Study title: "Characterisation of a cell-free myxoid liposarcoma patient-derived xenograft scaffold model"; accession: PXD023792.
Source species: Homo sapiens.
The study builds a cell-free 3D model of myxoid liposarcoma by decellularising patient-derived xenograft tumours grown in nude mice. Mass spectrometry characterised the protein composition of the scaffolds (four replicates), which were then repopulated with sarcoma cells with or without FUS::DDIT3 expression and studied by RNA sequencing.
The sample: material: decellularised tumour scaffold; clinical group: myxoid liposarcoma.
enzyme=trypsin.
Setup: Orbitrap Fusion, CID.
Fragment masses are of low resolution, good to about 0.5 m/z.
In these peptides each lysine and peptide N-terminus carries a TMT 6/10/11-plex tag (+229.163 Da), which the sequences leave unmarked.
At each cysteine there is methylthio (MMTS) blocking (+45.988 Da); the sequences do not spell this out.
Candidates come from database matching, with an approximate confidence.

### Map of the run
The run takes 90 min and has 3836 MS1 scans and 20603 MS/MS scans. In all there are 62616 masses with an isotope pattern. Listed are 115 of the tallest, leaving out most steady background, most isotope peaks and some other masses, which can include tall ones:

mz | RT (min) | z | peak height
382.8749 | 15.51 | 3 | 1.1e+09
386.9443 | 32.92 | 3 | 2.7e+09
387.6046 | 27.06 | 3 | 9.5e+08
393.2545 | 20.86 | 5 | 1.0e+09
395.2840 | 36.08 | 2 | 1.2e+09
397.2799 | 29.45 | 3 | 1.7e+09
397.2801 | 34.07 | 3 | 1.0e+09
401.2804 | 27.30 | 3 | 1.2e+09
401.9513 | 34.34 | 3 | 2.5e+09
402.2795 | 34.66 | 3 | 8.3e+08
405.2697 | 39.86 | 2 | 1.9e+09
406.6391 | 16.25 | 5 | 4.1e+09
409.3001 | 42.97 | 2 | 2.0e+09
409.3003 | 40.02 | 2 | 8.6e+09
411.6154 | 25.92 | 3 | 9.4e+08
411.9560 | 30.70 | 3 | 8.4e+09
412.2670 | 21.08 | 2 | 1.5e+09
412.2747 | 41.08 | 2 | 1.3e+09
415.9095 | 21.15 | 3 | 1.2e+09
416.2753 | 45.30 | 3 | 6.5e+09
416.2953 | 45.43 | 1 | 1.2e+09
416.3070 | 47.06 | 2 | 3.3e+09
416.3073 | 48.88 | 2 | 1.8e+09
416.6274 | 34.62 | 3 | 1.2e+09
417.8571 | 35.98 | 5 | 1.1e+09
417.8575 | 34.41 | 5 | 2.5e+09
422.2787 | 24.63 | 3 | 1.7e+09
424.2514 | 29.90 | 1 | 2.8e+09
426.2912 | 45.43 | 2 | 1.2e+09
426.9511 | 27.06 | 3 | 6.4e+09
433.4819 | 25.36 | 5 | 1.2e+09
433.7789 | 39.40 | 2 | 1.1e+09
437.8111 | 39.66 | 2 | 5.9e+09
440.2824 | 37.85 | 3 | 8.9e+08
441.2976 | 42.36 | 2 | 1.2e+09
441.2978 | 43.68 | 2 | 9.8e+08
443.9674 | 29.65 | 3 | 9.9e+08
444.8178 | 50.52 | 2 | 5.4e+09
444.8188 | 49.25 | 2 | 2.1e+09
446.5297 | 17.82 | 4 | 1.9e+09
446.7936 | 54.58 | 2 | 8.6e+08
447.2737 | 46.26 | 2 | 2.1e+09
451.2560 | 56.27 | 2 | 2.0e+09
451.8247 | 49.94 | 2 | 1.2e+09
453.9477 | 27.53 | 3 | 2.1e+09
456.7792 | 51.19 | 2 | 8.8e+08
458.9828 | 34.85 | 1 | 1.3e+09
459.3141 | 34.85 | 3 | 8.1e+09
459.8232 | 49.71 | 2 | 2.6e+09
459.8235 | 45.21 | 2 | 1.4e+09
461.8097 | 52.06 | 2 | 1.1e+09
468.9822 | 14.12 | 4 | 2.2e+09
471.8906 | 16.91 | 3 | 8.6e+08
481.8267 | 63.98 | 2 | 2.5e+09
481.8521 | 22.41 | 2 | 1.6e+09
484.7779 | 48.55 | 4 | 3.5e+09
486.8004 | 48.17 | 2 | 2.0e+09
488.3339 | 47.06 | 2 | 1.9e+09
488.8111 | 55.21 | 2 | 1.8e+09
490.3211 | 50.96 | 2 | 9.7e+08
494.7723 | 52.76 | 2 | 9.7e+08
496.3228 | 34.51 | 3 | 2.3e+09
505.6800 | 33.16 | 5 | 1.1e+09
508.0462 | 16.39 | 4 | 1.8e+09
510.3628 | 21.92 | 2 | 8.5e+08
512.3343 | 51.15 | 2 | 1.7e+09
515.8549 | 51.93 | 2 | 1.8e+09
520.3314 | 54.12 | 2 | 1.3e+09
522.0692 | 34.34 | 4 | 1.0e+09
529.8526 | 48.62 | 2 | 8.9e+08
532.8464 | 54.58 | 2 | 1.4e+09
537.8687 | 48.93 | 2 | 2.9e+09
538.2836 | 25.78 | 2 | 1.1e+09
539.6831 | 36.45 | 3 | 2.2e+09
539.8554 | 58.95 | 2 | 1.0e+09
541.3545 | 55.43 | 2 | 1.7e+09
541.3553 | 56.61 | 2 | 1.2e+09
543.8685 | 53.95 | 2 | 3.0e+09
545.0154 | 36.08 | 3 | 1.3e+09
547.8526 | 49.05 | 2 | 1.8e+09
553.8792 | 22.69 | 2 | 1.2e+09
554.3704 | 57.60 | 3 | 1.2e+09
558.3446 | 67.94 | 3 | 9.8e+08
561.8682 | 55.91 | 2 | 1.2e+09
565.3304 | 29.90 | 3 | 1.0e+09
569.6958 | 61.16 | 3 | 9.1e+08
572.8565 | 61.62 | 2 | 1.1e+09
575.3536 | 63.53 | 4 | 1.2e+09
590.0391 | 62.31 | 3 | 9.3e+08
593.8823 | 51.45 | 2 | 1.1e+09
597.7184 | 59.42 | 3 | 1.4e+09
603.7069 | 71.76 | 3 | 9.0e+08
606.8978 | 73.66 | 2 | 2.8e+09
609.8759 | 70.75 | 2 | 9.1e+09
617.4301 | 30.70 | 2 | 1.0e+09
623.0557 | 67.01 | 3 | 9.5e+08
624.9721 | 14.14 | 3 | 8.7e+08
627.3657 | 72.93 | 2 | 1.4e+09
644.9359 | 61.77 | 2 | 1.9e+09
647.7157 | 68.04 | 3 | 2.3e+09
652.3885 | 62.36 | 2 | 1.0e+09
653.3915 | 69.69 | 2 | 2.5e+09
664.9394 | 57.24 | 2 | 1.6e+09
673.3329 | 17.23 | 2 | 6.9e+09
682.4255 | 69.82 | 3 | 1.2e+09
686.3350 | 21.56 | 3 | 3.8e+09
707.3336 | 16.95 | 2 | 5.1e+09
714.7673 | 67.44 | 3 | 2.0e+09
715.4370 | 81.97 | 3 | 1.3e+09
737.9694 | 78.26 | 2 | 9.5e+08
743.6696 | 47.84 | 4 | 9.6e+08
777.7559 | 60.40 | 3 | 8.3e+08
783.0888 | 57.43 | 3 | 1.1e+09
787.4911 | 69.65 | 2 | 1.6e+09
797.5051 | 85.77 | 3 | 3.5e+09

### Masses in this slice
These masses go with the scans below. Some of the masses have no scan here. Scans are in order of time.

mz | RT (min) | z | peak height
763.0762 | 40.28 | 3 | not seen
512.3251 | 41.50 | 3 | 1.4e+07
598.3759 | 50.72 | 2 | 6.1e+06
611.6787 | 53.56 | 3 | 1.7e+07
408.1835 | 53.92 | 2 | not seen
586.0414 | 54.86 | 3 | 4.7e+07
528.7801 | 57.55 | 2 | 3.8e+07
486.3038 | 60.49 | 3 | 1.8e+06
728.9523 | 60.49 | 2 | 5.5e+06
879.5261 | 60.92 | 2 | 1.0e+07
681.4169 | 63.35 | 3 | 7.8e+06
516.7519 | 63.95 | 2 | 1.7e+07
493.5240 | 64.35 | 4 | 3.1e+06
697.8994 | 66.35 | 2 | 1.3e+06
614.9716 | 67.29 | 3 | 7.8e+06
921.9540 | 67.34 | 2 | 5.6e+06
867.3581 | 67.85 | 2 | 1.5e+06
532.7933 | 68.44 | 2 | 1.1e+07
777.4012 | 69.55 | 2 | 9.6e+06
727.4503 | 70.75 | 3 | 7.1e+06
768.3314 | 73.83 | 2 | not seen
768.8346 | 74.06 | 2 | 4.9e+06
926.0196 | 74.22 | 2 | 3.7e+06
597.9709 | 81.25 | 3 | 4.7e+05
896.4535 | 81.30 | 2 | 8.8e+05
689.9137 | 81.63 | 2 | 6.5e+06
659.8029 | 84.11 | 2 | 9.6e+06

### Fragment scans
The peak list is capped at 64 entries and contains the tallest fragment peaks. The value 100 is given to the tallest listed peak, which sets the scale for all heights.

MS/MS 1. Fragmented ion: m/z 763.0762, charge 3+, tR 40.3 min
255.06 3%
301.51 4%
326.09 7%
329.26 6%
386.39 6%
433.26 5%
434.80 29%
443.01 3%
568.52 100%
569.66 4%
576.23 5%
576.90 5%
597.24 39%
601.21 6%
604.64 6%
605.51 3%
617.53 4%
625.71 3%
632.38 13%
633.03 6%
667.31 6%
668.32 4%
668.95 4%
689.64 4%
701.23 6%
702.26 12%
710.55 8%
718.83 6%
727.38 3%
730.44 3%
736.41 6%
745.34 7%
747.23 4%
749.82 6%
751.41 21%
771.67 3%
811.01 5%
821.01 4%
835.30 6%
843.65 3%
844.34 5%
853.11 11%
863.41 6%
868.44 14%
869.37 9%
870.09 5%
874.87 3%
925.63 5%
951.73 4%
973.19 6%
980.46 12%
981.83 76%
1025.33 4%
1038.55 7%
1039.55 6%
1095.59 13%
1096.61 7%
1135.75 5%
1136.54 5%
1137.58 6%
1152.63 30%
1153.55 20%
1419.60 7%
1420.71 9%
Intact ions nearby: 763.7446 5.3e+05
Marked peaks:
ion	m/z
y_2 +GK	433.26
y_7	868.44
y_7^2+	434.80
y_8 +G	925.63
y_9 +P[+15.9949]	1038.55
y_10 +P	1135.75
y_10^2+	568.52
y_11^2+ +G	597.24
y_12^2+ +A	632.38
y_20^2+	980.46
b_1 +V	329.26
b_10	1095.59
b_11 +G	1152.63
b_11^2+	576.90
b_14 +PP[+15.9949]G	1419.60
b_14^2+	710.55
b_15-H2O^2+	749.82
y_7 isotope	869.37
b_10 isotope	1096.61
b_11 isotope	1153.55
Sequence: VGP[+15.9949]P[+15.9949]GPSGNAGPP[+15.9949]GPP[+15.9949]GPAGK - tentative / VGPP[+15.9949]GP[+15.9949]SGNAGPP[+15.9949]GPP[+15.9949]GPAGK - doubtful

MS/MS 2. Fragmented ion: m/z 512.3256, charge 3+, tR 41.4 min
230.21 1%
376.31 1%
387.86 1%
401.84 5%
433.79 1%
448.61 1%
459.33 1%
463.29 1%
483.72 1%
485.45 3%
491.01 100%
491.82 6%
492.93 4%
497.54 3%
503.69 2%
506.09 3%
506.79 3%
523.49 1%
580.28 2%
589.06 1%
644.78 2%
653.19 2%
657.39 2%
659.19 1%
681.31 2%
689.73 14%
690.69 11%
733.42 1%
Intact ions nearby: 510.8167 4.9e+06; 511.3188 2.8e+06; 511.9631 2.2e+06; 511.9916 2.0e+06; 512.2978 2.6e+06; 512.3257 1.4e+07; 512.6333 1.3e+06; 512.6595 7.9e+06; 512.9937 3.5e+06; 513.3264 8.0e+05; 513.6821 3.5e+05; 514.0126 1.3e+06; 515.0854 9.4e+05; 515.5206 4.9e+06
Marked peaks:
ion	m/z
b_3^2+ +KTN	401.84
b_5^2+ +PL	506.79
Sequence: KTNPLM[+15.9949]K - fairly confident

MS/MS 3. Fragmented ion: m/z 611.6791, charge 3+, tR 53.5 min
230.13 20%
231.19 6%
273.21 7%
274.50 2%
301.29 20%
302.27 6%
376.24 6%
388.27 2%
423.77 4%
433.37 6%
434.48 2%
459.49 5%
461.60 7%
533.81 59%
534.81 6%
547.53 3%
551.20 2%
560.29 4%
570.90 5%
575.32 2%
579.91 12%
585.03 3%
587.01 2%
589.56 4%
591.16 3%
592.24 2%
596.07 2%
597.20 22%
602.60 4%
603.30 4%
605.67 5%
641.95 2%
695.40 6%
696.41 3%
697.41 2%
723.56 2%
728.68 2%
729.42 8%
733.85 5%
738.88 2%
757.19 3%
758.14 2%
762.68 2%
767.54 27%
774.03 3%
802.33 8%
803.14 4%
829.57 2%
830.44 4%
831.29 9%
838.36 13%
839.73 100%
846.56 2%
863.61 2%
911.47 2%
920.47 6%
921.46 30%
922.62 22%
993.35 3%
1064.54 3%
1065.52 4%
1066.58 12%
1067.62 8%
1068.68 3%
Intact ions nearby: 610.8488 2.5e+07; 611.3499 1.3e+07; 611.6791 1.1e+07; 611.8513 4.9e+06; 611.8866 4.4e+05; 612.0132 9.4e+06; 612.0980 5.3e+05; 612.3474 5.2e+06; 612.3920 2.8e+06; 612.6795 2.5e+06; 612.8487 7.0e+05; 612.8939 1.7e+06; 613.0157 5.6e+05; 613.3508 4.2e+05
Marked peaks:
ion	m/z
y_1 +K	376.24
y_5	1066.58
y_5^2+	533.81
y_8^2+ +YTD	723.56
y_9^2+ +T	774.03
b_3 +GTY	551.20
b_5 +TD	767.54
b_9^2+	729.42
y_5 isotope	1067.62
Sequence: GTYTDCAIKK - confident

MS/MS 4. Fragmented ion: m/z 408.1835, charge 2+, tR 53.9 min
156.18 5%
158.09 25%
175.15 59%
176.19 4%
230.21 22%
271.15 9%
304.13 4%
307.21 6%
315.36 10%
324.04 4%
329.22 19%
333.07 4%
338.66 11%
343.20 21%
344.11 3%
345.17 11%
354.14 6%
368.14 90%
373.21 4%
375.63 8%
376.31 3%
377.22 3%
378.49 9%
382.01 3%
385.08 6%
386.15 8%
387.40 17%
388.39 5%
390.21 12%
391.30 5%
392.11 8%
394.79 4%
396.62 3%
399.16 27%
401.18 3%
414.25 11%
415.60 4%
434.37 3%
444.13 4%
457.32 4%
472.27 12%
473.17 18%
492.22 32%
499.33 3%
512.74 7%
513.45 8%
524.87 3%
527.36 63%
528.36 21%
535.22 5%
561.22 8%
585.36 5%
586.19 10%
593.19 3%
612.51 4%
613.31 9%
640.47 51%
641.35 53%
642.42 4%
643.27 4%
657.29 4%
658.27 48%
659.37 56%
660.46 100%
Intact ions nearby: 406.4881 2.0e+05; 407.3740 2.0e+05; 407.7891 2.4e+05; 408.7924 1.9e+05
Marked peaks: -
Sequence: unknown

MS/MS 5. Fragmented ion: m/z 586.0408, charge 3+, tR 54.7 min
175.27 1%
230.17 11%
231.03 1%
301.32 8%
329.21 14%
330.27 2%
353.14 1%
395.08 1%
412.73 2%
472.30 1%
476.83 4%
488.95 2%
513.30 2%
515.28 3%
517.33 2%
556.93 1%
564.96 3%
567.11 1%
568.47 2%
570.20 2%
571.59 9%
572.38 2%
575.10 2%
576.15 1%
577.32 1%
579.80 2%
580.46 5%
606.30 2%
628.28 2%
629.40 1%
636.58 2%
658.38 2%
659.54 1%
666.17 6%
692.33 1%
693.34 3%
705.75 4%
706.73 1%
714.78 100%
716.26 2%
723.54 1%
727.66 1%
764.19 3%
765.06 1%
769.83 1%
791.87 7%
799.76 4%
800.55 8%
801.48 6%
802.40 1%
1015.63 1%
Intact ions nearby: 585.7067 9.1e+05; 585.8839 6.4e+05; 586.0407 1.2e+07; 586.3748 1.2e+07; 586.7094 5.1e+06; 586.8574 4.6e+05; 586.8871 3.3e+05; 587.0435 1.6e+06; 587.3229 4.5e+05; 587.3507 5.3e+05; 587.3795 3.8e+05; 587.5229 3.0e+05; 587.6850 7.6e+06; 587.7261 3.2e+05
Marked peaks:
ion	m/z
y_10^2+	666.17
y_11^2+ +P	714.78
y_11^3+	476.83
b_1 +V	329.21
b_6^2+	412.73
b_11^2+	791.87
y_2-NH3	515.28
a_1	301.32
Sequence: VPPTVTSTVLKR - fairly confident

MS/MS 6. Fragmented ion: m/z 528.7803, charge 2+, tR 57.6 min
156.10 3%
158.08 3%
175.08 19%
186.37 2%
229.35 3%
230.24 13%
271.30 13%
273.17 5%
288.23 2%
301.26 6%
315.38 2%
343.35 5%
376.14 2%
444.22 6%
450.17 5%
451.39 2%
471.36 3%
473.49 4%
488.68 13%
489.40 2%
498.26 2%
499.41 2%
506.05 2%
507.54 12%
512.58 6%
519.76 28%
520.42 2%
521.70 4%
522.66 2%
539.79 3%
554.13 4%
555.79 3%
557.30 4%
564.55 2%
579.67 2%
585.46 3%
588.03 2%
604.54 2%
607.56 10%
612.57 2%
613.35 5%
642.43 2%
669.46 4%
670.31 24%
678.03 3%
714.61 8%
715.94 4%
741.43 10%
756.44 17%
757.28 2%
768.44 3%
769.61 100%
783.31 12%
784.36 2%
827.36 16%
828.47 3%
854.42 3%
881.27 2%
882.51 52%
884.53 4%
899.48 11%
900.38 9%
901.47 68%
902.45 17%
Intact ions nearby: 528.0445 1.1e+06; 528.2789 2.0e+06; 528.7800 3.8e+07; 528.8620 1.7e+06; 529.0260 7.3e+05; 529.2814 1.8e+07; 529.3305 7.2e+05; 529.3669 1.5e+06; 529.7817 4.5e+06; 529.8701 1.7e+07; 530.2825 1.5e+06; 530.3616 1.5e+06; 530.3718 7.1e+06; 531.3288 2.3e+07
Marked peaks:
ion	m/z
y_1 +R	175.08
y_2 +L	288.23
y_4 +GV	444.22
y_5 +Y	607.56
y_6 +C	756.44
b_1 +A	301.26
b_2 +C	450.17
b_3 +Y	613.35
b_4 +G	670.31
b_5 +V	769.61
b_6 +L	882.51
y_1-NH3	158.08
y_2-NH3	271.30
a_1	273.17
a_3	585.46
a_5	741.43
precursor-H2O^2+	519.76
y_6 isotope	757.28
Sequence: ACYGVLR - confident

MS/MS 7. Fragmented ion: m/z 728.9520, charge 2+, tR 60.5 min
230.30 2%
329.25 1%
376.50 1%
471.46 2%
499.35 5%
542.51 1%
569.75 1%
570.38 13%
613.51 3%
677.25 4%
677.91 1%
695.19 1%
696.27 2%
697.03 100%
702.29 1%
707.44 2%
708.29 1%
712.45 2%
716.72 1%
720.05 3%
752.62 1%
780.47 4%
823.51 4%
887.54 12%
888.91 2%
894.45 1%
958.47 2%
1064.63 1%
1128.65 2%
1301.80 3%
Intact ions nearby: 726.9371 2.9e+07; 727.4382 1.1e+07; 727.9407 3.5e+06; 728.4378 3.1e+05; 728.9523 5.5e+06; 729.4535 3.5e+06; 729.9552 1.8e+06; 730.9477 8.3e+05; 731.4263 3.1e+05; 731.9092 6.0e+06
Marked peaks:
ion	m/z
y_4	677.25
y_6 +PL	887.54
y_7 +A	958.47
b_1 +V	329.25
b_3 +GL	499.35
b_4 +A	570.38
b_6 +PL	780.47
precursor-H2O^2+	720.05
Sequence: VGLAPLPGM[+15.9949]K - confident

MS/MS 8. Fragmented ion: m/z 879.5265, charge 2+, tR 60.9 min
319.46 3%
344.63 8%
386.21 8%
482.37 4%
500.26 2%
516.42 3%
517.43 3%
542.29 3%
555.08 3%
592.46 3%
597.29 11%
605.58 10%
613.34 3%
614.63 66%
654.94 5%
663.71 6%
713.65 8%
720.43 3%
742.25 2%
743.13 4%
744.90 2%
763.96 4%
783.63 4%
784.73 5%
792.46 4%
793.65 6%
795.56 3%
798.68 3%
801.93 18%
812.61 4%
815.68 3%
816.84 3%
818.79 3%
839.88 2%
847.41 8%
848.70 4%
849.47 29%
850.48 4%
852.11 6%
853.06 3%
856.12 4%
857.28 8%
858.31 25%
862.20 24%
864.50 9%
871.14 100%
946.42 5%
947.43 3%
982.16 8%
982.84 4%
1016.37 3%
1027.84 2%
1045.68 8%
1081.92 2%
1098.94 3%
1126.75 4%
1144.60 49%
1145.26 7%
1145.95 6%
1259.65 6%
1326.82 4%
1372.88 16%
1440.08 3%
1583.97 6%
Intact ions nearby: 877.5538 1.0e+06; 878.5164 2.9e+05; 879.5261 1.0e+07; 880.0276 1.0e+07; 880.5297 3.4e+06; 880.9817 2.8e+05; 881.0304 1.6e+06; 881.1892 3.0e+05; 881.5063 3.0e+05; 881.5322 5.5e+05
Marked peaks:
ion	m/z
y_11	1045.68
y_12 +V	1144.60
y_13 +D	1259.65
y_14 +L	1372.88
b_1 +R	386.21
b_4 +LDV	713.65
b_5 +V	812.61
b_11	1326.82
b_12 +L	1440.08
b_14 +SG	1583.97
b_2-NH3	482.37
b_3-NH3	597.29
b_5-NH3	795.56
b_10-H2O^2+	605.58
b_3 or b_10^2+	614.63
Sequence: RLDVVAGSVTVLSGR - confident

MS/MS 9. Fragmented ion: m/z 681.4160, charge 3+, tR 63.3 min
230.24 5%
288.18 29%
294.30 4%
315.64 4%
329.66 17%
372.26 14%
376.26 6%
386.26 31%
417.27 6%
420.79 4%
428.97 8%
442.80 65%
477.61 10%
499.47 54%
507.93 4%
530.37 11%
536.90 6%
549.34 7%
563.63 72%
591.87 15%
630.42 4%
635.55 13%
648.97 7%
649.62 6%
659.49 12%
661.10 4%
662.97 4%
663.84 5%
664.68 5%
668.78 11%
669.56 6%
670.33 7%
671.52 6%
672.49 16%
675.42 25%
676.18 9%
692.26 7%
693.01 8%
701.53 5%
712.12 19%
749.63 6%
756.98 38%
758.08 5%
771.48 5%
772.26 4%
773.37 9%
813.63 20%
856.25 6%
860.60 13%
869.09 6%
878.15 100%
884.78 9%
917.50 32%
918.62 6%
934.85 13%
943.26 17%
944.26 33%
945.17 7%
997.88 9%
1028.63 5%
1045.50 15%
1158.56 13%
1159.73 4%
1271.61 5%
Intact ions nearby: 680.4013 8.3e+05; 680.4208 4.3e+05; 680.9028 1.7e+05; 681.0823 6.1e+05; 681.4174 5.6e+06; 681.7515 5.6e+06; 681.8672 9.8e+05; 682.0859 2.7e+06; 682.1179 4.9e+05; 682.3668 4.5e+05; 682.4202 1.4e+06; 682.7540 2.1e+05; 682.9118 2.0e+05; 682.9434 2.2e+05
Marked peaks:
ion	m/z
y_2 +IR	288.18
y_3 +E	417.27
y_4 +I	530.37
y_5 +E	659.49
y_6 +N	773.37
y_7 +S	860.60
y_8 +G	917.50
y_9 +Q	1045.50
y_10 +L	1158.56
y_11 +L	1271.61
b_1^2+ +K	294.30
b_2^2+ +A	329.66
b_3 +L	771.48
b_3^2+	386.26
b_4 +L	884.78
b_4^2+	442.80
b_5 +L	997.88
b_5^2+	499.47
b_6^2+ +Q	563.63
b_7^2+ +G	591.87
b_8^2+ +S	635.55
b_10^2+ +NE	756.98
b_11^2+ +I	813.63
b_12^2+ +E	878.15
b_13^2+ +I	934.85
b_12-H2O^2+	869.09
a_2	630.42
precursor-H2O^3+	675.42
y_8 isotope	918.62
y_10 isotope	1159.73
Sequence: KALLLQGSNEIEIR - confident

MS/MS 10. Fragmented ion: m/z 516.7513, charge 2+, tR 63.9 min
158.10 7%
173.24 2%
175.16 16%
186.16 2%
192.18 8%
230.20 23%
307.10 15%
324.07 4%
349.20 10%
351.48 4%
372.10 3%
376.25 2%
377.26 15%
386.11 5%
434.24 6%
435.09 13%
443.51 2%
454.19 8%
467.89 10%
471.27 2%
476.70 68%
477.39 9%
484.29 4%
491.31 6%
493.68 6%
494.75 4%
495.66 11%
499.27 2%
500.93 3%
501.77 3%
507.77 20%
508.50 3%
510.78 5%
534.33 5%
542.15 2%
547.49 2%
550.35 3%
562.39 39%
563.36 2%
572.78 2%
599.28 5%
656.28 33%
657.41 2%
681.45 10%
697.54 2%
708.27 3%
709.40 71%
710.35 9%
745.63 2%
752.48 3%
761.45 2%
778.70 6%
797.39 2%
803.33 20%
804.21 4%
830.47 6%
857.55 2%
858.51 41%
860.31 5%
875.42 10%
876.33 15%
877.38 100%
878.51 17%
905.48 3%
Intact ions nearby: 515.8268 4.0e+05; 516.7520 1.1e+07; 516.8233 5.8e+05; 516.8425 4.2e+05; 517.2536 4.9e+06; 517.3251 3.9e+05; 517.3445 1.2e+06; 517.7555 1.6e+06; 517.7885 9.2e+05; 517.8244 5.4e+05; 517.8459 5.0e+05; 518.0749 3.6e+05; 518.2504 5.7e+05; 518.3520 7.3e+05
Marked peaks:
ion	m/z
y_1 +R	175.16
y_2 +C	324.07
y_3 +F	471.27
y_4 +A	542.15
y_5 +G	599.28
y_6 +G	656.28
b_1 +F	377.26
b_2 +G	434.24
b_3 +G	491.31
b_4 +A	562.39
b_5 +F	709.40
b_6 +C	858.51
y_1-NH3	158.10
y_2-NH3	307.10
y_3-NH3	454.19
a_1	349.20
a_4	534.33
a_5	681.45
precursor-H2O^2+	507.77
b_4 isotope	563.36
y_6 isotope	657.41
b_5 isotope	710.35
Sequence: FGGAFCR - confident

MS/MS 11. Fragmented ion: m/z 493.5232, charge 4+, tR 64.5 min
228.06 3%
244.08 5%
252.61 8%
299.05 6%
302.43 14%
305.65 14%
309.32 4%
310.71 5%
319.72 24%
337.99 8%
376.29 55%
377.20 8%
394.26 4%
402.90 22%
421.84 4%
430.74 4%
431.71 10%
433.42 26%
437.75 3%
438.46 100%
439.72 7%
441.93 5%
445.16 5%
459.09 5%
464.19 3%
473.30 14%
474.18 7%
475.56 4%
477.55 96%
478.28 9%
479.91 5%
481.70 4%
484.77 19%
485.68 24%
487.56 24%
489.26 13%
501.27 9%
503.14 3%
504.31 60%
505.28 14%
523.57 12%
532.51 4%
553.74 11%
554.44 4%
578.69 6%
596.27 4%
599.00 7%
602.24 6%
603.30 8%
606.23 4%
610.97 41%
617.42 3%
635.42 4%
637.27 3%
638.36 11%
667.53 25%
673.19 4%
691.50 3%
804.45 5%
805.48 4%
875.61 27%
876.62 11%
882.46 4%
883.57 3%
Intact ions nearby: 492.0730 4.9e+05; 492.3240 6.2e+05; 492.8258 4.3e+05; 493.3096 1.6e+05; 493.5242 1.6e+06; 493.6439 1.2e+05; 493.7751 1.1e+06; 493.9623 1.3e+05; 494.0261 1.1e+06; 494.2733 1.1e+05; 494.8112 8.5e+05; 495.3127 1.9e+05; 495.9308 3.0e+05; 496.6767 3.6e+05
Marked peaks:
ion	m/z
y_1 +K	376.29
y_7^2+	553.74
y_8^2+ +N	610.97
y_9^2+ +L	667.53
b_3 +LAS	501.27
b_4 +H	638.36
b_4^2+	319.72
b_6^2+ +LN	433.42
b_9^2+ +LAM[+15.9949]	599.00
a_3	473.30
y_1 isotope	377.20
Sequence: LASHLNLAM[+15.9949]CHLK - fairly confident

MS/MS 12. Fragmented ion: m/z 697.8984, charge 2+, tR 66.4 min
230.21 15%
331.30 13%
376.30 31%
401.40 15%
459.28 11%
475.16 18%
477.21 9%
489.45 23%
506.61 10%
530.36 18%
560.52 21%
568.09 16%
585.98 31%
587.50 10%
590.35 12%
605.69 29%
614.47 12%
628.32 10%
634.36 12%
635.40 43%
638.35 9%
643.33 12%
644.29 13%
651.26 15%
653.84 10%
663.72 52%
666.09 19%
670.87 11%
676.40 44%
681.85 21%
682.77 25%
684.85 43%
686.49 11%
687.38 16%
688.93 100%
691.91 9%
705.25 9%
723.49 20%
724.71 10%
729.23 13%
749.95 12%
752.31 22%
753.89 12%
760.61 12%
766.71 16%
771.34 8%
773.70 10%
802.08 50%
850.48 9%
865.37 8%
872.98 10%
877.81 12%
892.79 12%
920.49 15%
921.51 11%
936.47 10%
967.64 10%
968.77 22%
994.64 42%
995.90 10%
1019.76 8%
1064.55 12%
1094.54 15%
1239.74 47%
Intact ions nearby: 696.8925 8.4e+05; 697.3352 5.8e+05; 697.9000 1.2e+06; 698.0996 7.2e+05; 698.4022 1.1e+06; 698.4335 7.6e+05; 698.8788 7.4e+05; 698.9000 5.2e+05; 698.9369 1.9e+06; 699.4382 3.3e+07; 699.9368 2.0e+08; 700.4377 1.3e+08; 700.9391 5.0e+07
Marked peaks:
ion	m/z
y_1 +K	376.30
y_2 +L	489.45
y_3 +C	638.35
y_4 +N	752.31
y_5 +L	865.37
y_6 +A	936.47
y_8 +SA	1094.54
b_3 +ASA	459.28
b_4 +A	530.36
b_5 +L	643.33
precursor-H2O^2+	688.93
Sequence: ASAALNCLK - confident

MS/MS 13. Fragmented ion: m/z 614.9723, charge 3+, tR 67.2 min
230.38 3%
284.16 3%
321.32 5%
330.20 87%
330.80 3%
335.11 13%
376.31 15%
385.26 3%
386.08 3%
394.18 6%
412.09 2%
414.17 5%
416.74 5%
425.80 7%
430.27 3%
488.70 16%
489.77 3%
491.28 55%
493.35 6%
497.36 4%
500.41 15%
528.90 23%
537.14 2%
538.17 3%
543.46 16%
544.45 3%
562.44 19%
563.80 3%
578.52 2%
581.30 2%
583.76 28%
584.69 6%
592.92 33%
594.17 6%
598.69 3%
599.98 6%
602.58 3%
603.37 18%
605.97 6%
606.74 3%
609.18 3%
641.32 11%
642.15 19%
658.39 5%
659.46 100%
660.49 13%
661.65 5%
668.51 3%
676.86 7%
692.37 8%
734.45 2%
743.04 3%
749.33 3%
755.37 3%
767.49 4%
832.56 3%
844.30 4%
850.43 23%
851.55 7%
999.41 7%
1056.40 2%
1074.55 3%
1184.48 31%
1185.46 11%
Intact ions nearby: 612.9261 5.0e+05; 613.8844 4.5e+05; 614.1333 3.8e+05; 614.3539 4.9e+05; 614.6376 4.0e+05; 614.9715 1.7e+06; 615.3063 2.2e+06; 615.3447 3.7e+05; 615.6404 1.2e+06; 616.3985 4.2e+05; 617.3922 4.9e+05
Marked peaks:
ion	m/z
y_1 +K	376.31
y_2 +D	491.28
y_3 +A	562.44
y_4 +P	659.46
y_4^2+	330.20
y_5^2+ +Q	394.18
y_7^2+ +CG	497.36
b_2 +TV	430.27
b_3 +L	543.46
b_4 +C	692.37
b_5 +G	749.33
b_6 +T	850.43
b_6^2+	425.80
b_7 +C	999.41
b_7^2+	500.41
b_8 +G	1056.40
b_8^2+	528.90
b_9 +Q	1184.48
b_9^2+	592.92
b_11^2+ +PA	676.86
b_12^2+ +D	734.45
b_6-H2O^2+	416.74
b_9-H2O^2+	583.76
y_7-NH3^2+ or y_7-H2O^2+	488.70
b_10^2+ or y_4-H2O	641.32
b_3 isotope	544.45
y_4 isotope	660.49
b_6 isotope	851.55
b_9 isotope	1185.46
Sequence: TVLCGTCGQPADK - confident

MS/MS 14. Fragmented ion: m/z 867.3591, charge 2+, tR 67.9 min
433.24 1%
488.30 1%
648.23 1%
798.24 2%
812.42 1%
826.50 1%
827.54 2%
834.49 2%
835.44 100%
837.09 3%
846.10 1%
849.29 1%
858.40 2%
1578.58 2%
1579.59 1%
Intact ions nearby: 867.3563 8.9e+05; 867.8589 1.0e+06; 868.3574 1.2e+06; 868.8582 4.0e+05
Marked peaks:
ion	m/z
y_2 +GK	433.24
precursor-H2O^2+	858.40
Sequence: M[+15.9949]CCCTYNVGK - tentative

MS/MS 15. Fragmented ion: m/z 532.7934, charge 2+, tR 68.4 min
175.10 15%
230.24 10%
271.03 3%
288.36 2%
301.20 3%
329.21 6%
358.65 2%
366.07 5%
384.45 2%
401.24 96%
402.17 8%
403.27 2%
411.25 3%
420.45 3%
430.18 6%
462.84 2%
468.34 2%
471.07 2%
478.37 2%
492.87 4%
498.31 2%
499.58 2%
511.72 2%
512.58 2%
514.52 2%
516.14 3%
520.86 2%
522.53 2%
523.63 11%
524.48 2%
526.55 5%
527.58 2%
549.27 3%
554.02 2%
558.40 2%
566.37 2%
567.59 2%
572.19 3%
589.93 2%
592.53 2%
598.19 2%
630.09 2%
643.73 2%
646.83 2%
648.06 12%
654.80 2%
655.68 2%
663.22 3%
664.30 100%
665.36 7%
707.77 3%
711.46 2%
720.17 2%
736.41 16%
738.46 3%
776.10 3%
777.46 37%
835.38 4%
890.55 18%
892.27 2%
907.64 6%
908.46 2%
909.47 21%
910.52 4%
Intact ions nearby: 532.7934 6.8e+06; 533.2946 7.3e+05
Marked peaks:
ion	m/z
y_1 +R	175.10
y_3 +LI	401.24
y_6 +CAD	736.41
b_1 +V	329.21
b_2 +C	478.37
b_3 +A	549.27
b_4 +D	664.30
b_5 +L	777.46
b_6 +I	890.55
y_4-H2O	498.31
a_1	301.20
precursor-H2O^2+	523.63
y_3 isotope	402.17
b_4 isotope	665.36
Sequence: VCADLIR - confident

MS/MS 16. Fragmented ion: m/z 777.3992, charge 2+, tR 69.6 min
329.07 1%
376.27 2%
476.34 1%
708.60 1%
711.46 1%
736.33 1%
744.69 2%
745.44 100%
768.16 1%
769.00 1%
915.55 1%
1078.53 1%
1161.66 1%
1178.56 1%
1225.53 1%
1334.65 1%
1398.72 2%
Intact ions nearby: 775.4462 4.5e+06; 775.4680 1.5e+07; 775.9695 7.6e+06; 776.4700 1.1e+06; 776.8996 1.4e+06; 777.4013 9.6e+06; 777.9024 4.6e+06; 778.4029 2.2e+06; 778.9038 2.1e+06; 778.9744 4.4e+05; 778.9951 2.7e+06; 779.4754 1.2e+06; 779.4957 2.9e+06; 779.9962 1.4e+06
Marked peaks:
ion	m/z
y_1 +K	376.27
b_2 +VM[+15.9949]	476.34
b_8	1178.56
Sequence: VM[+15.9949]YGFCSVK - fairly confident

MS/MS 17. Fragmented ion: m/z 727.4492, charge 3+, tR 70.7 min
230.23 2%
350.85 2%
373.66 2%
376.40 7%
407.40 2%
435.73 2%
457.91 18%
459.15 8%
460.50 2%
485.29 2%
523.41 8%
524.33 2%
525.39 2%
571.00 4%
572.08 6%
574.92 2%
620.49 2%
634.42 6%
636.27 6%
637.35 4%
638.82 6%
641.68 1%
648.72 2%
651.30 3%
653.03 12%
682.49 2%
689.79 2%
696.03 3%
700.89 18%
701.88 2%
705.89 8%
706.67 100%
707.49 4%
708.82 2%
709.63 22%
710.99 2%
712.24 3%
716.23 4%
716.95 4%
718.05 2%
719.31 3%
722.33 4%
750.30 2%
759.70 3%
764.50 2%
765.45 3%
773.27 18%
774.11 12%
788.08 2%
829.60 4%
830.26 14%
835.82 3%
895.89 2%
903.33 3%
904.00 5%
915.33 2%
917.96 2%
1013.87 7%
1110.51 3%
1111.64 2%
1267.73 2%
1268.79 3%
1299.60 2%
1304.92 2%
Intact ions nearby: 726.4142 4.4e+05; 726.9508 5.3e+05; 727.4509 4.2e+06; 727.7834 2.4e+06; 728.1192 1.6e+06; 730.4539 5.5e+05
Marked peaks:
ion	m/z
y_1 +K	376.40
y_2 +M[+15.9949]	523.41
y_4 +QL	764.50
b_3^2+ +LKL	407.40
b_4^2+ +T	457.91
b_6^2+ +PE	571.00
b_9^2+ +YLQ	773.27
b_10^2+ +L	829.60
b_11^2+ +M[+15.9949]	903.33
b_2 or b_8-NH3^2+	700.89
y_2 isotope	524.33
Sequence: LKLTPEYLQLM[+15.9949]K - confident

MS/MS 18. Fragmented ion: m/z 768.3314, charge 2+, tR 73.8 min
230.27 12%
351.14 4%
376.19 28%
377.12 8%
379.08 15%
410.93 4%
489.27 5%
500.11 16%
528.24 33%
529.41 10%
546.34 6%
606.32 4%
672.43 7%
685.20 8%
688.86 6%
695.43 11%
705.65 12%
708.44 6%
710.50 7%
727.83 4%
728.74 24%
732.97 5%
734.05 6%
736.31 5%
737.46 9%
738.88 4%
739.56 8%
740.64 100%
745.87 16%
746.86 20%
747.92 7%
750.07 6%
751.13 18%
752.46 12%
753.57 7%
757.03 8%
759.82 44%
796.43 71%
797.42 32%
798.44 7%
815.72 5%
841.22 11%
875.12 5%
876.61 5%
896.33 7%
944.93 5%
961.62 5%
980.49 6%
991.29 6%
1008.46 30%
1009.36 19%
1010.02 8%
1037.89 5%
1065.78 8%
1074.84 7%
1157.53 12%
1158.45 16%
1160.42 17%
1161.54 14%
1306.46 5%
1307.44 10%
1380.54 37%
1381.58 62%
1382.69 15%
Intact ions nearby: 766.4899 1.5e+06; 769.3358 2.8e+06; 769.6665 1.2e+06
Marked peaks:
ion	m/z
y_1 +K	376.19
y_2 +I	489.27
y_3 +G	546.34
y_4 +C	695.43
y_5 +T	796.43
y_7 +PD	1008.46
y_8 +C	1157.53
b_1 +C	379.08
b_2 +C	528.24
b_5 +PDT	841.22
b_8 +CGI	1160.42
a_1	351.14
a_2	500.11
precursor-H2O^2+	759.82
y_1 isotope	377.12
y_5 isotope	797.42
y_7 isotope	1009.36
b_8 isotope	1161.54
Sequence: CCPDTCGIK - fairly confident

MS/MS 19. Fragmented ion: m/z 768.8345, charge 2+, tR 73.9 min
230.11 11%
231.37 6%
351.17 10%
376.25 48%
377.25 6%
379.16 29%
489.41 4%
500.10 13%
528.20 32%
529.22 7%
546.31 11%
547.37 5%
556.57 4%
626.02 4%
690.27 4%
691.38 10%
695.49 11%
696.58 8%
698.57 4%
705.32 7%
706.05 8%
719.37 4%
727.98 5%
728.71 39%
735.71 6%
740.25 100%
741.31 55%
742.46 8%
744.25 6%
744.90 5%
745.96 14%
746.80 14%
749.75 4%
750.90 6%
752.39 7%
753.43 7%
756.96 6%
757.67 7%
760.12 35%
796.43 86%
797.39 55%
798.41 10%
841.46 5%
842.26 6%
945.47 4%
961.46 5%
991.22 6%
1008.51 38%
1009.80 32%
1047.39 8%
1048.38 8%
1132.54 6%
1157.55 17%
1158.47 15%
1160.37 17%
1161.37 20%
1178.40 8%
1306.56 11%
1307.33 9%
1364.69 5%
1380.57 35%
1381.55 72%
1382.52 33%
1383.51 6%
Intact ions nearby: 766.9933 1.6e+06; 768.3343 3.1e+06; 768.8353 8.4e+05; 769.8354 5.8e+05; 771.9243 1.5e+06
Marked peaks:
ion	m/z
y_1 +K	376.25
y_2 +I	489.41
y_3 +G	546.31
y_4 +C	695.49
y_5 +T	796.43
y_7 +PD	1008.51
y_8 +C	1157.55
b_1 +C	379.16
b_2 +C	528.20
b_4 +PD	740.25
b_7 +TCG	1047.39
b_8 +I	1160.37
a_1	351.17
a_2	500.10
y_1 isotope	377.25
b_2 isotope	529.22
y_3 isotope	547.37
b_4 isotope	741.31
y_5 isotope	797.39
y_8 isotope	1158.47
Sequence: CCPDTCGIK at M+1 - confident

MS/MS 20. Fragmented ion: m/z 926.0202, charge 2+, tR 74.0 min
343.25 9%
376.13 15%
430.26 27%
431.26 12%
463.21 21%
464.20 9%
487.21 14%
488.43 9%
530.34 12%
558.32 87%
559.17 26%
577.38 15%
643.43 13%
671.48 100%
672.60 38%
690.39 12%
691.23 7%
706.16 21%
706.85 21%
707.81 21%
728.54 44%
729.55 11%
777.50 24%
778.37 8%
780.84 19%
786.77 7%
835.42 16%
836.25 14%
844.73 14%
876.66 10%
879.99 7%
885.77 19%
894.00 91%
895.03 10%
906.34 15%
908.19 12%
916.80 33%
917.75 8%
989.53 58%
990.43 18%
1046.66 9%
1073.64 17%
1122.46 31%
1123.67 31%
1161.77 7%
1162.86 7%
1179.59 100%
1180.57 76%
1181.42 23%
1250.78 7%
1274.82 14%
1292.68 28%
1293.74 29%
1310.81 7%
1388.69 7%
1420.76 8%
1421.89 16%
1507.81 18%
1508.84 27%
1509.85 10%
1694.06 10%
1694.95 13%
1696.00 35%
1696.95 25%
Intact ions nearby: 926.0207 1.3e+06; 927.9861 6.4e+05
Marked peaks:
ion	m/z
y_1 +K	376.13
y_2 +S	463.21
y_3 +N	577.38
y_4 +L	690.39
y_5 +S	777.50
y_6 +V	876.66
y_8 +PC	1122.46
y_9 +G	1179.59
y_10 +I	1292.68
y_12 +GA	1420.76
y_13 +S	1507.81
b_1 +I	343.25
b_2 +S	430.26
b_3 +G	487.21
b_4 +A	558.32
b_5 +I	671.48
b_6 +G	728.54
b_9 +PCV	1073.64
y_9-H2O	1161.77
a_4	530.34
a_5	643.43
precursor-H2O^2+	916.80
b_4 isotope	559.17
b_5 isotope	672.60
y_4 isotope	691.23
b_6 isotope	729.55
y_5 isotope	778.37
y_9 isotope	1180.57
Sequence: ISGAIGPCVSLNSK at M+1 - fairly confident / LSQLQLEM[+15.9949]AESK - doubtful

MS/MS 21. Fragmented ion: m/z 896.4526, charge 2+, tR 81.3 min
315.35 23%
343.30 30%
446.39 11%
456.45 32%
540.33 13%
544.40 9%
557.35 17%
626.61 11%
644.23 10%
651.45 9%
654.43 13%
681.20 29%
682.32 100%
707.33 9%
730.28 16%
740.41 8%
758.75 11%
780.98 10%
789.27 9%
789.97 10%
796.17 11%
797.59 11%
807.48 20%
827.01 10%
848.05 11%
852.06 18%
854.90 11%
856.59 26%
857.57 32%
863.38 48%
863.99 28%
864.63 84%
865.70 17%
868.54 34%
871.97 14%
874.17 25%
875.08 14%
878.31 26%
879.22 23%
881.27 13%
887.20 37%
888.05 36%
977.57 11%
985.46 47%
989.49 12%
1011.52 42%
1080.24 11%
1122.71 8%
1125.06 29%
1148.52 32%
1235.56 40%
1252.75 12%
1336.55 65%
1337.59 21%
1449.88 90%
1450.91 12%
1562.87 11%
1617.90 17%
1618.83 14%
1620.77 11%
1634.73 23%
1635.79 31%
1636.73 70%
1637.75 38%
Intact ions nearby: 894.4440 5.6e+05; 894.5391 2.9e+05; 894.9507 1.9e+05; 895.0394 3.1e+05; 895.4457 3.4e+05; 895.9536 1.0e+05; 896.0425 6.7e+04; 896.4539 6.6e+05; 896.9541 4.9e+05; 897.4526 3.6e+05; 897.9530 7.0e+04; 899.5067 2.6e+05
Marked peaks:
ion	m/z
y_4	540.33
y_8	985.46
y_9 +Y	1148.52
y_10 +S	1235.56
y_11 +T	1336.55
y_12 +L	1449.88
b_1 +L	343.30
b_2 +L	456.45
b_3 +T	557.35
b_4 +S	644.23
b_5 +Y	807.48
b_6 +G	864.63
b_7 +F	1011.52
b_9 +IQ	1252.75
b_12 +CSE	1617.90
b_4-H2O	626.61
a_1	315.35
precursor-H2O^2+	887.20
b_6 isotope	865.70
y_11 isotope	1337.59
y_12 isotope	1450.91
b_12 isotope	1618.83
Sequence: LLTSYGFIQCSER - confident

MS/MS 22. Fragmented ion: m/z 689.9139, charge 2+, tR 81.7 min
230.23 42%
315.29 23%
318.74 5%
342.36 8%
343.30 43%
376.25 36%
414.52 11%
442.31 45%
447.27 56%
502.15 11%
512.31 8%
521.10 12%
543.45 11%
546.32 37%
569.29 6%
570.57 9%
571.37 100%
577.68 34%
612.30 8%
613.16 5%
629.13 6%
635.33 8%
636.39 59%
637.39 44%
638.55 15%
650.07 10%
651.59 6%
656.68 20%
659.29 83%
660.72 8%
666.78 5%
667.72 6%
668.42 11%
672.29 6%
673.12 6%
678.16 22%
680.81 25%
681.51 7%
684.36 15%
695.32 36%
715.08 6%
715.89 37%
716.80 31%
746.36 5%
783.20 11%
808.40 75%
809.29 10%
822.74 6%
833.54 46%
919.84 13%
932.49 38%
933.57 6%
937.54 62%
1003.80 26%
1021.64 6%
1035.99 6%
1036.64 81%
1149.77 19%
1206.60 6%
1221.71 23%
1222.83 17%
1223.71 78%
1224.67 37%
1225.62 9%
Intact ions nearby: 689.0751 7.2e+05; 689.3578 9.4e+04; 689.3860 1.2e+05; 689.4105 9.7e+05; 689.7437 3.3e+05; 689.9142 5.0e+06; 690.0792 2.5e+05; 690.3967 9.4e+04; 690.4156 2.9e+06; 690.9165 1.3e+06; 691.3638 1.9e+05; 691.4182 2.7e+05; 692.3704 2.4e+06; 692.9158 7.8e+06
Marked peaks:
ion	m/z
y_1 +K	376.25
y_2 +A	447.27
y_3 +V	546.32
y_4 +C	695.32
y_5 +L	808.40
y_6 +E	937.54
y_7 +V	1036.64
b_1 +L	343.30
b_2 +V	442.31
b_3 +E	571.37
b_4 +L	684.36
b_5 +C	833.54
b_6 +V	932.49
a_1	315.29
a_3	543.45
precursor-H2O^2+	680.81
y_5 isotope	809.29
b_6 isotope	933.57
Sequence: LVELCVAK - confident

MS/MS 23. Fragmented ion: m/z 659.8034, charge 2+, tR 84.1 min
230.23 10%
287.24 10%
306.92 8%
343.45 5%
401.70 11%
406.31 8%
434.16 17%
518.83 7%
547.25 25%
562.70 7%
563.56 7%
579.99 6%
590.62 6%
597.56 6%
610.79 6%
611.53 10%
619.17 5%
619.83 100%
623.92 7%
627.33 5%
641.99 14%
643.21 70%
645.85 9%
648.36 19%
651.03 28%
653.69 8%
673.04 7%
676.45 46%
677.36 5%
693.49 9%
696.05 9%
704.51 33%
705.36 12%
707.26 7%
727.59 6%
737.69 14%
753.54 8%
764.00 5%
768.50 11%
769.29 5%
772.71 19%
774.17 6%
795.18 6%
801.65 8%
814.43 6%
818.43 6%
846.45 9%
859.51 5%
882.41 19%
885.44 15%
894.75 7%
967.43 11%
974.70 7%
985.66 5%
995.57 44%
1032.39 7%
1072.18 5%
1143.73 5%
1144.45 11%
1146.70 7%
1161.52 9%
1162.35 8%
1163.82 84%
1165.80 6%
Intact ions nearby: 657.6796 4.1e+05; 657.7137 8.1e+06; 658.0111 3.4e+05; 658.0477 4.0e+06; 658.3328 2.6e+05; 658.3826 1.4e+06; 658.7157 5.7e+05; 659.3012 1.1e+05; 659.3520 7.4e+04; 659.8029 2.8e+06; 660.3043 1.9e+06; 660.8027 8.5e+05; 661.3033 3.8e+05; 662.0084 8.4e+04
Marked peaks:
ion	m/z
y_5	643.21
y_7 +LE	885.44
y_8 +F	1032.39
b_1 +G	287.24
b_2 +F	434.16
b_3 +L	547.25
b_4 +E	676.45
b_6 +CG	882.41
b_7 +I	995.57
b_8 +C	1144.45
a_2	406.31
precursor-H2O^2+	651.03
b_4 isotope	677.36
Sequence: GFLECGICR - confident

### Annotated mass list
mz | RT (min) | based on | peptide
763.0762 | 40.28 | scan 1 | VGP[+15.9949]P[+15.9949]GPSGNAGPP[+15.9949]GPP[+15.9949]GPAGK (only a guess)
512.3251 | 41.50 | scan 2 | KTNPLM[+15.9949]K
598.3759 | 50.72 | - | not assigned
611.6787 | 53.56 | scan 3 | GTYTDCAIKK
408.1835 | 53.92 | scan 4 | not assigned
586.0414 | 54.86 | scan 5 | VPPTVTSTVLKR
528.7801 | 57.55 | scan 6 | ACYGVLR
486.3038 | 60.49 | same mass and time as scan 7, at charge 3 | VGLAPLPGM[+15.9949]K
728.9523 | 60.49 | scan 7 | VGLAPLPGM[+15.9949]K
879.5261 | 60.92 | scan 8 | RLDVVAGSVTVLSGR
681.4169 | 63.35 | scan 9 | KALLLQGSNEIEIR
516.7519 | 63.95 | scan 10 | FGGAFCR
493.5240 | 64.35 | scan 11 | LASHLNLAM[+15.9949]CHLK
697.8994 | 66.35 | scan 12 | ASAALNCLK
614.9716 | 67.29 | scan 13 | TVLCGTCGQPADK
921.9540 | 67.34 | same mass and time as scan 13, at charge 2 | TVLCGTCGQPADK
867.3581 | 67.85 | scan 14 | M[+15.9949]CCCTYNVGK (uncertain)
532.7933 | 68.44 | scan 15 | VCADLIR
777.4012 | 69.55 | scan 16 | VM[+15.9949]YGFCSVK
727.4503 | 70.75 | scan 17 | LKLTPEYLQLM[+15.9949]K
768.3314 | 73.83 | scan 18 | CCPDTCGIK
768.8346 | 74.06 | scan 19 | CCPDTCGIK at M+1
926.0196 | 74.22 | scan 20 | ISGAIGPCVSLNSK at M+1
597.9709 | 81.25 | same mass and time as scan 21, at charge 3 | LLTSYGFIQCSER
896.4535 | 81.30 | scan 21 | LLTSYGFIQCSER
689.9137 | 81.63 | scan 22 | LVELCVAK
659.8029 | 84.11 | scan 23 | GFLECGICR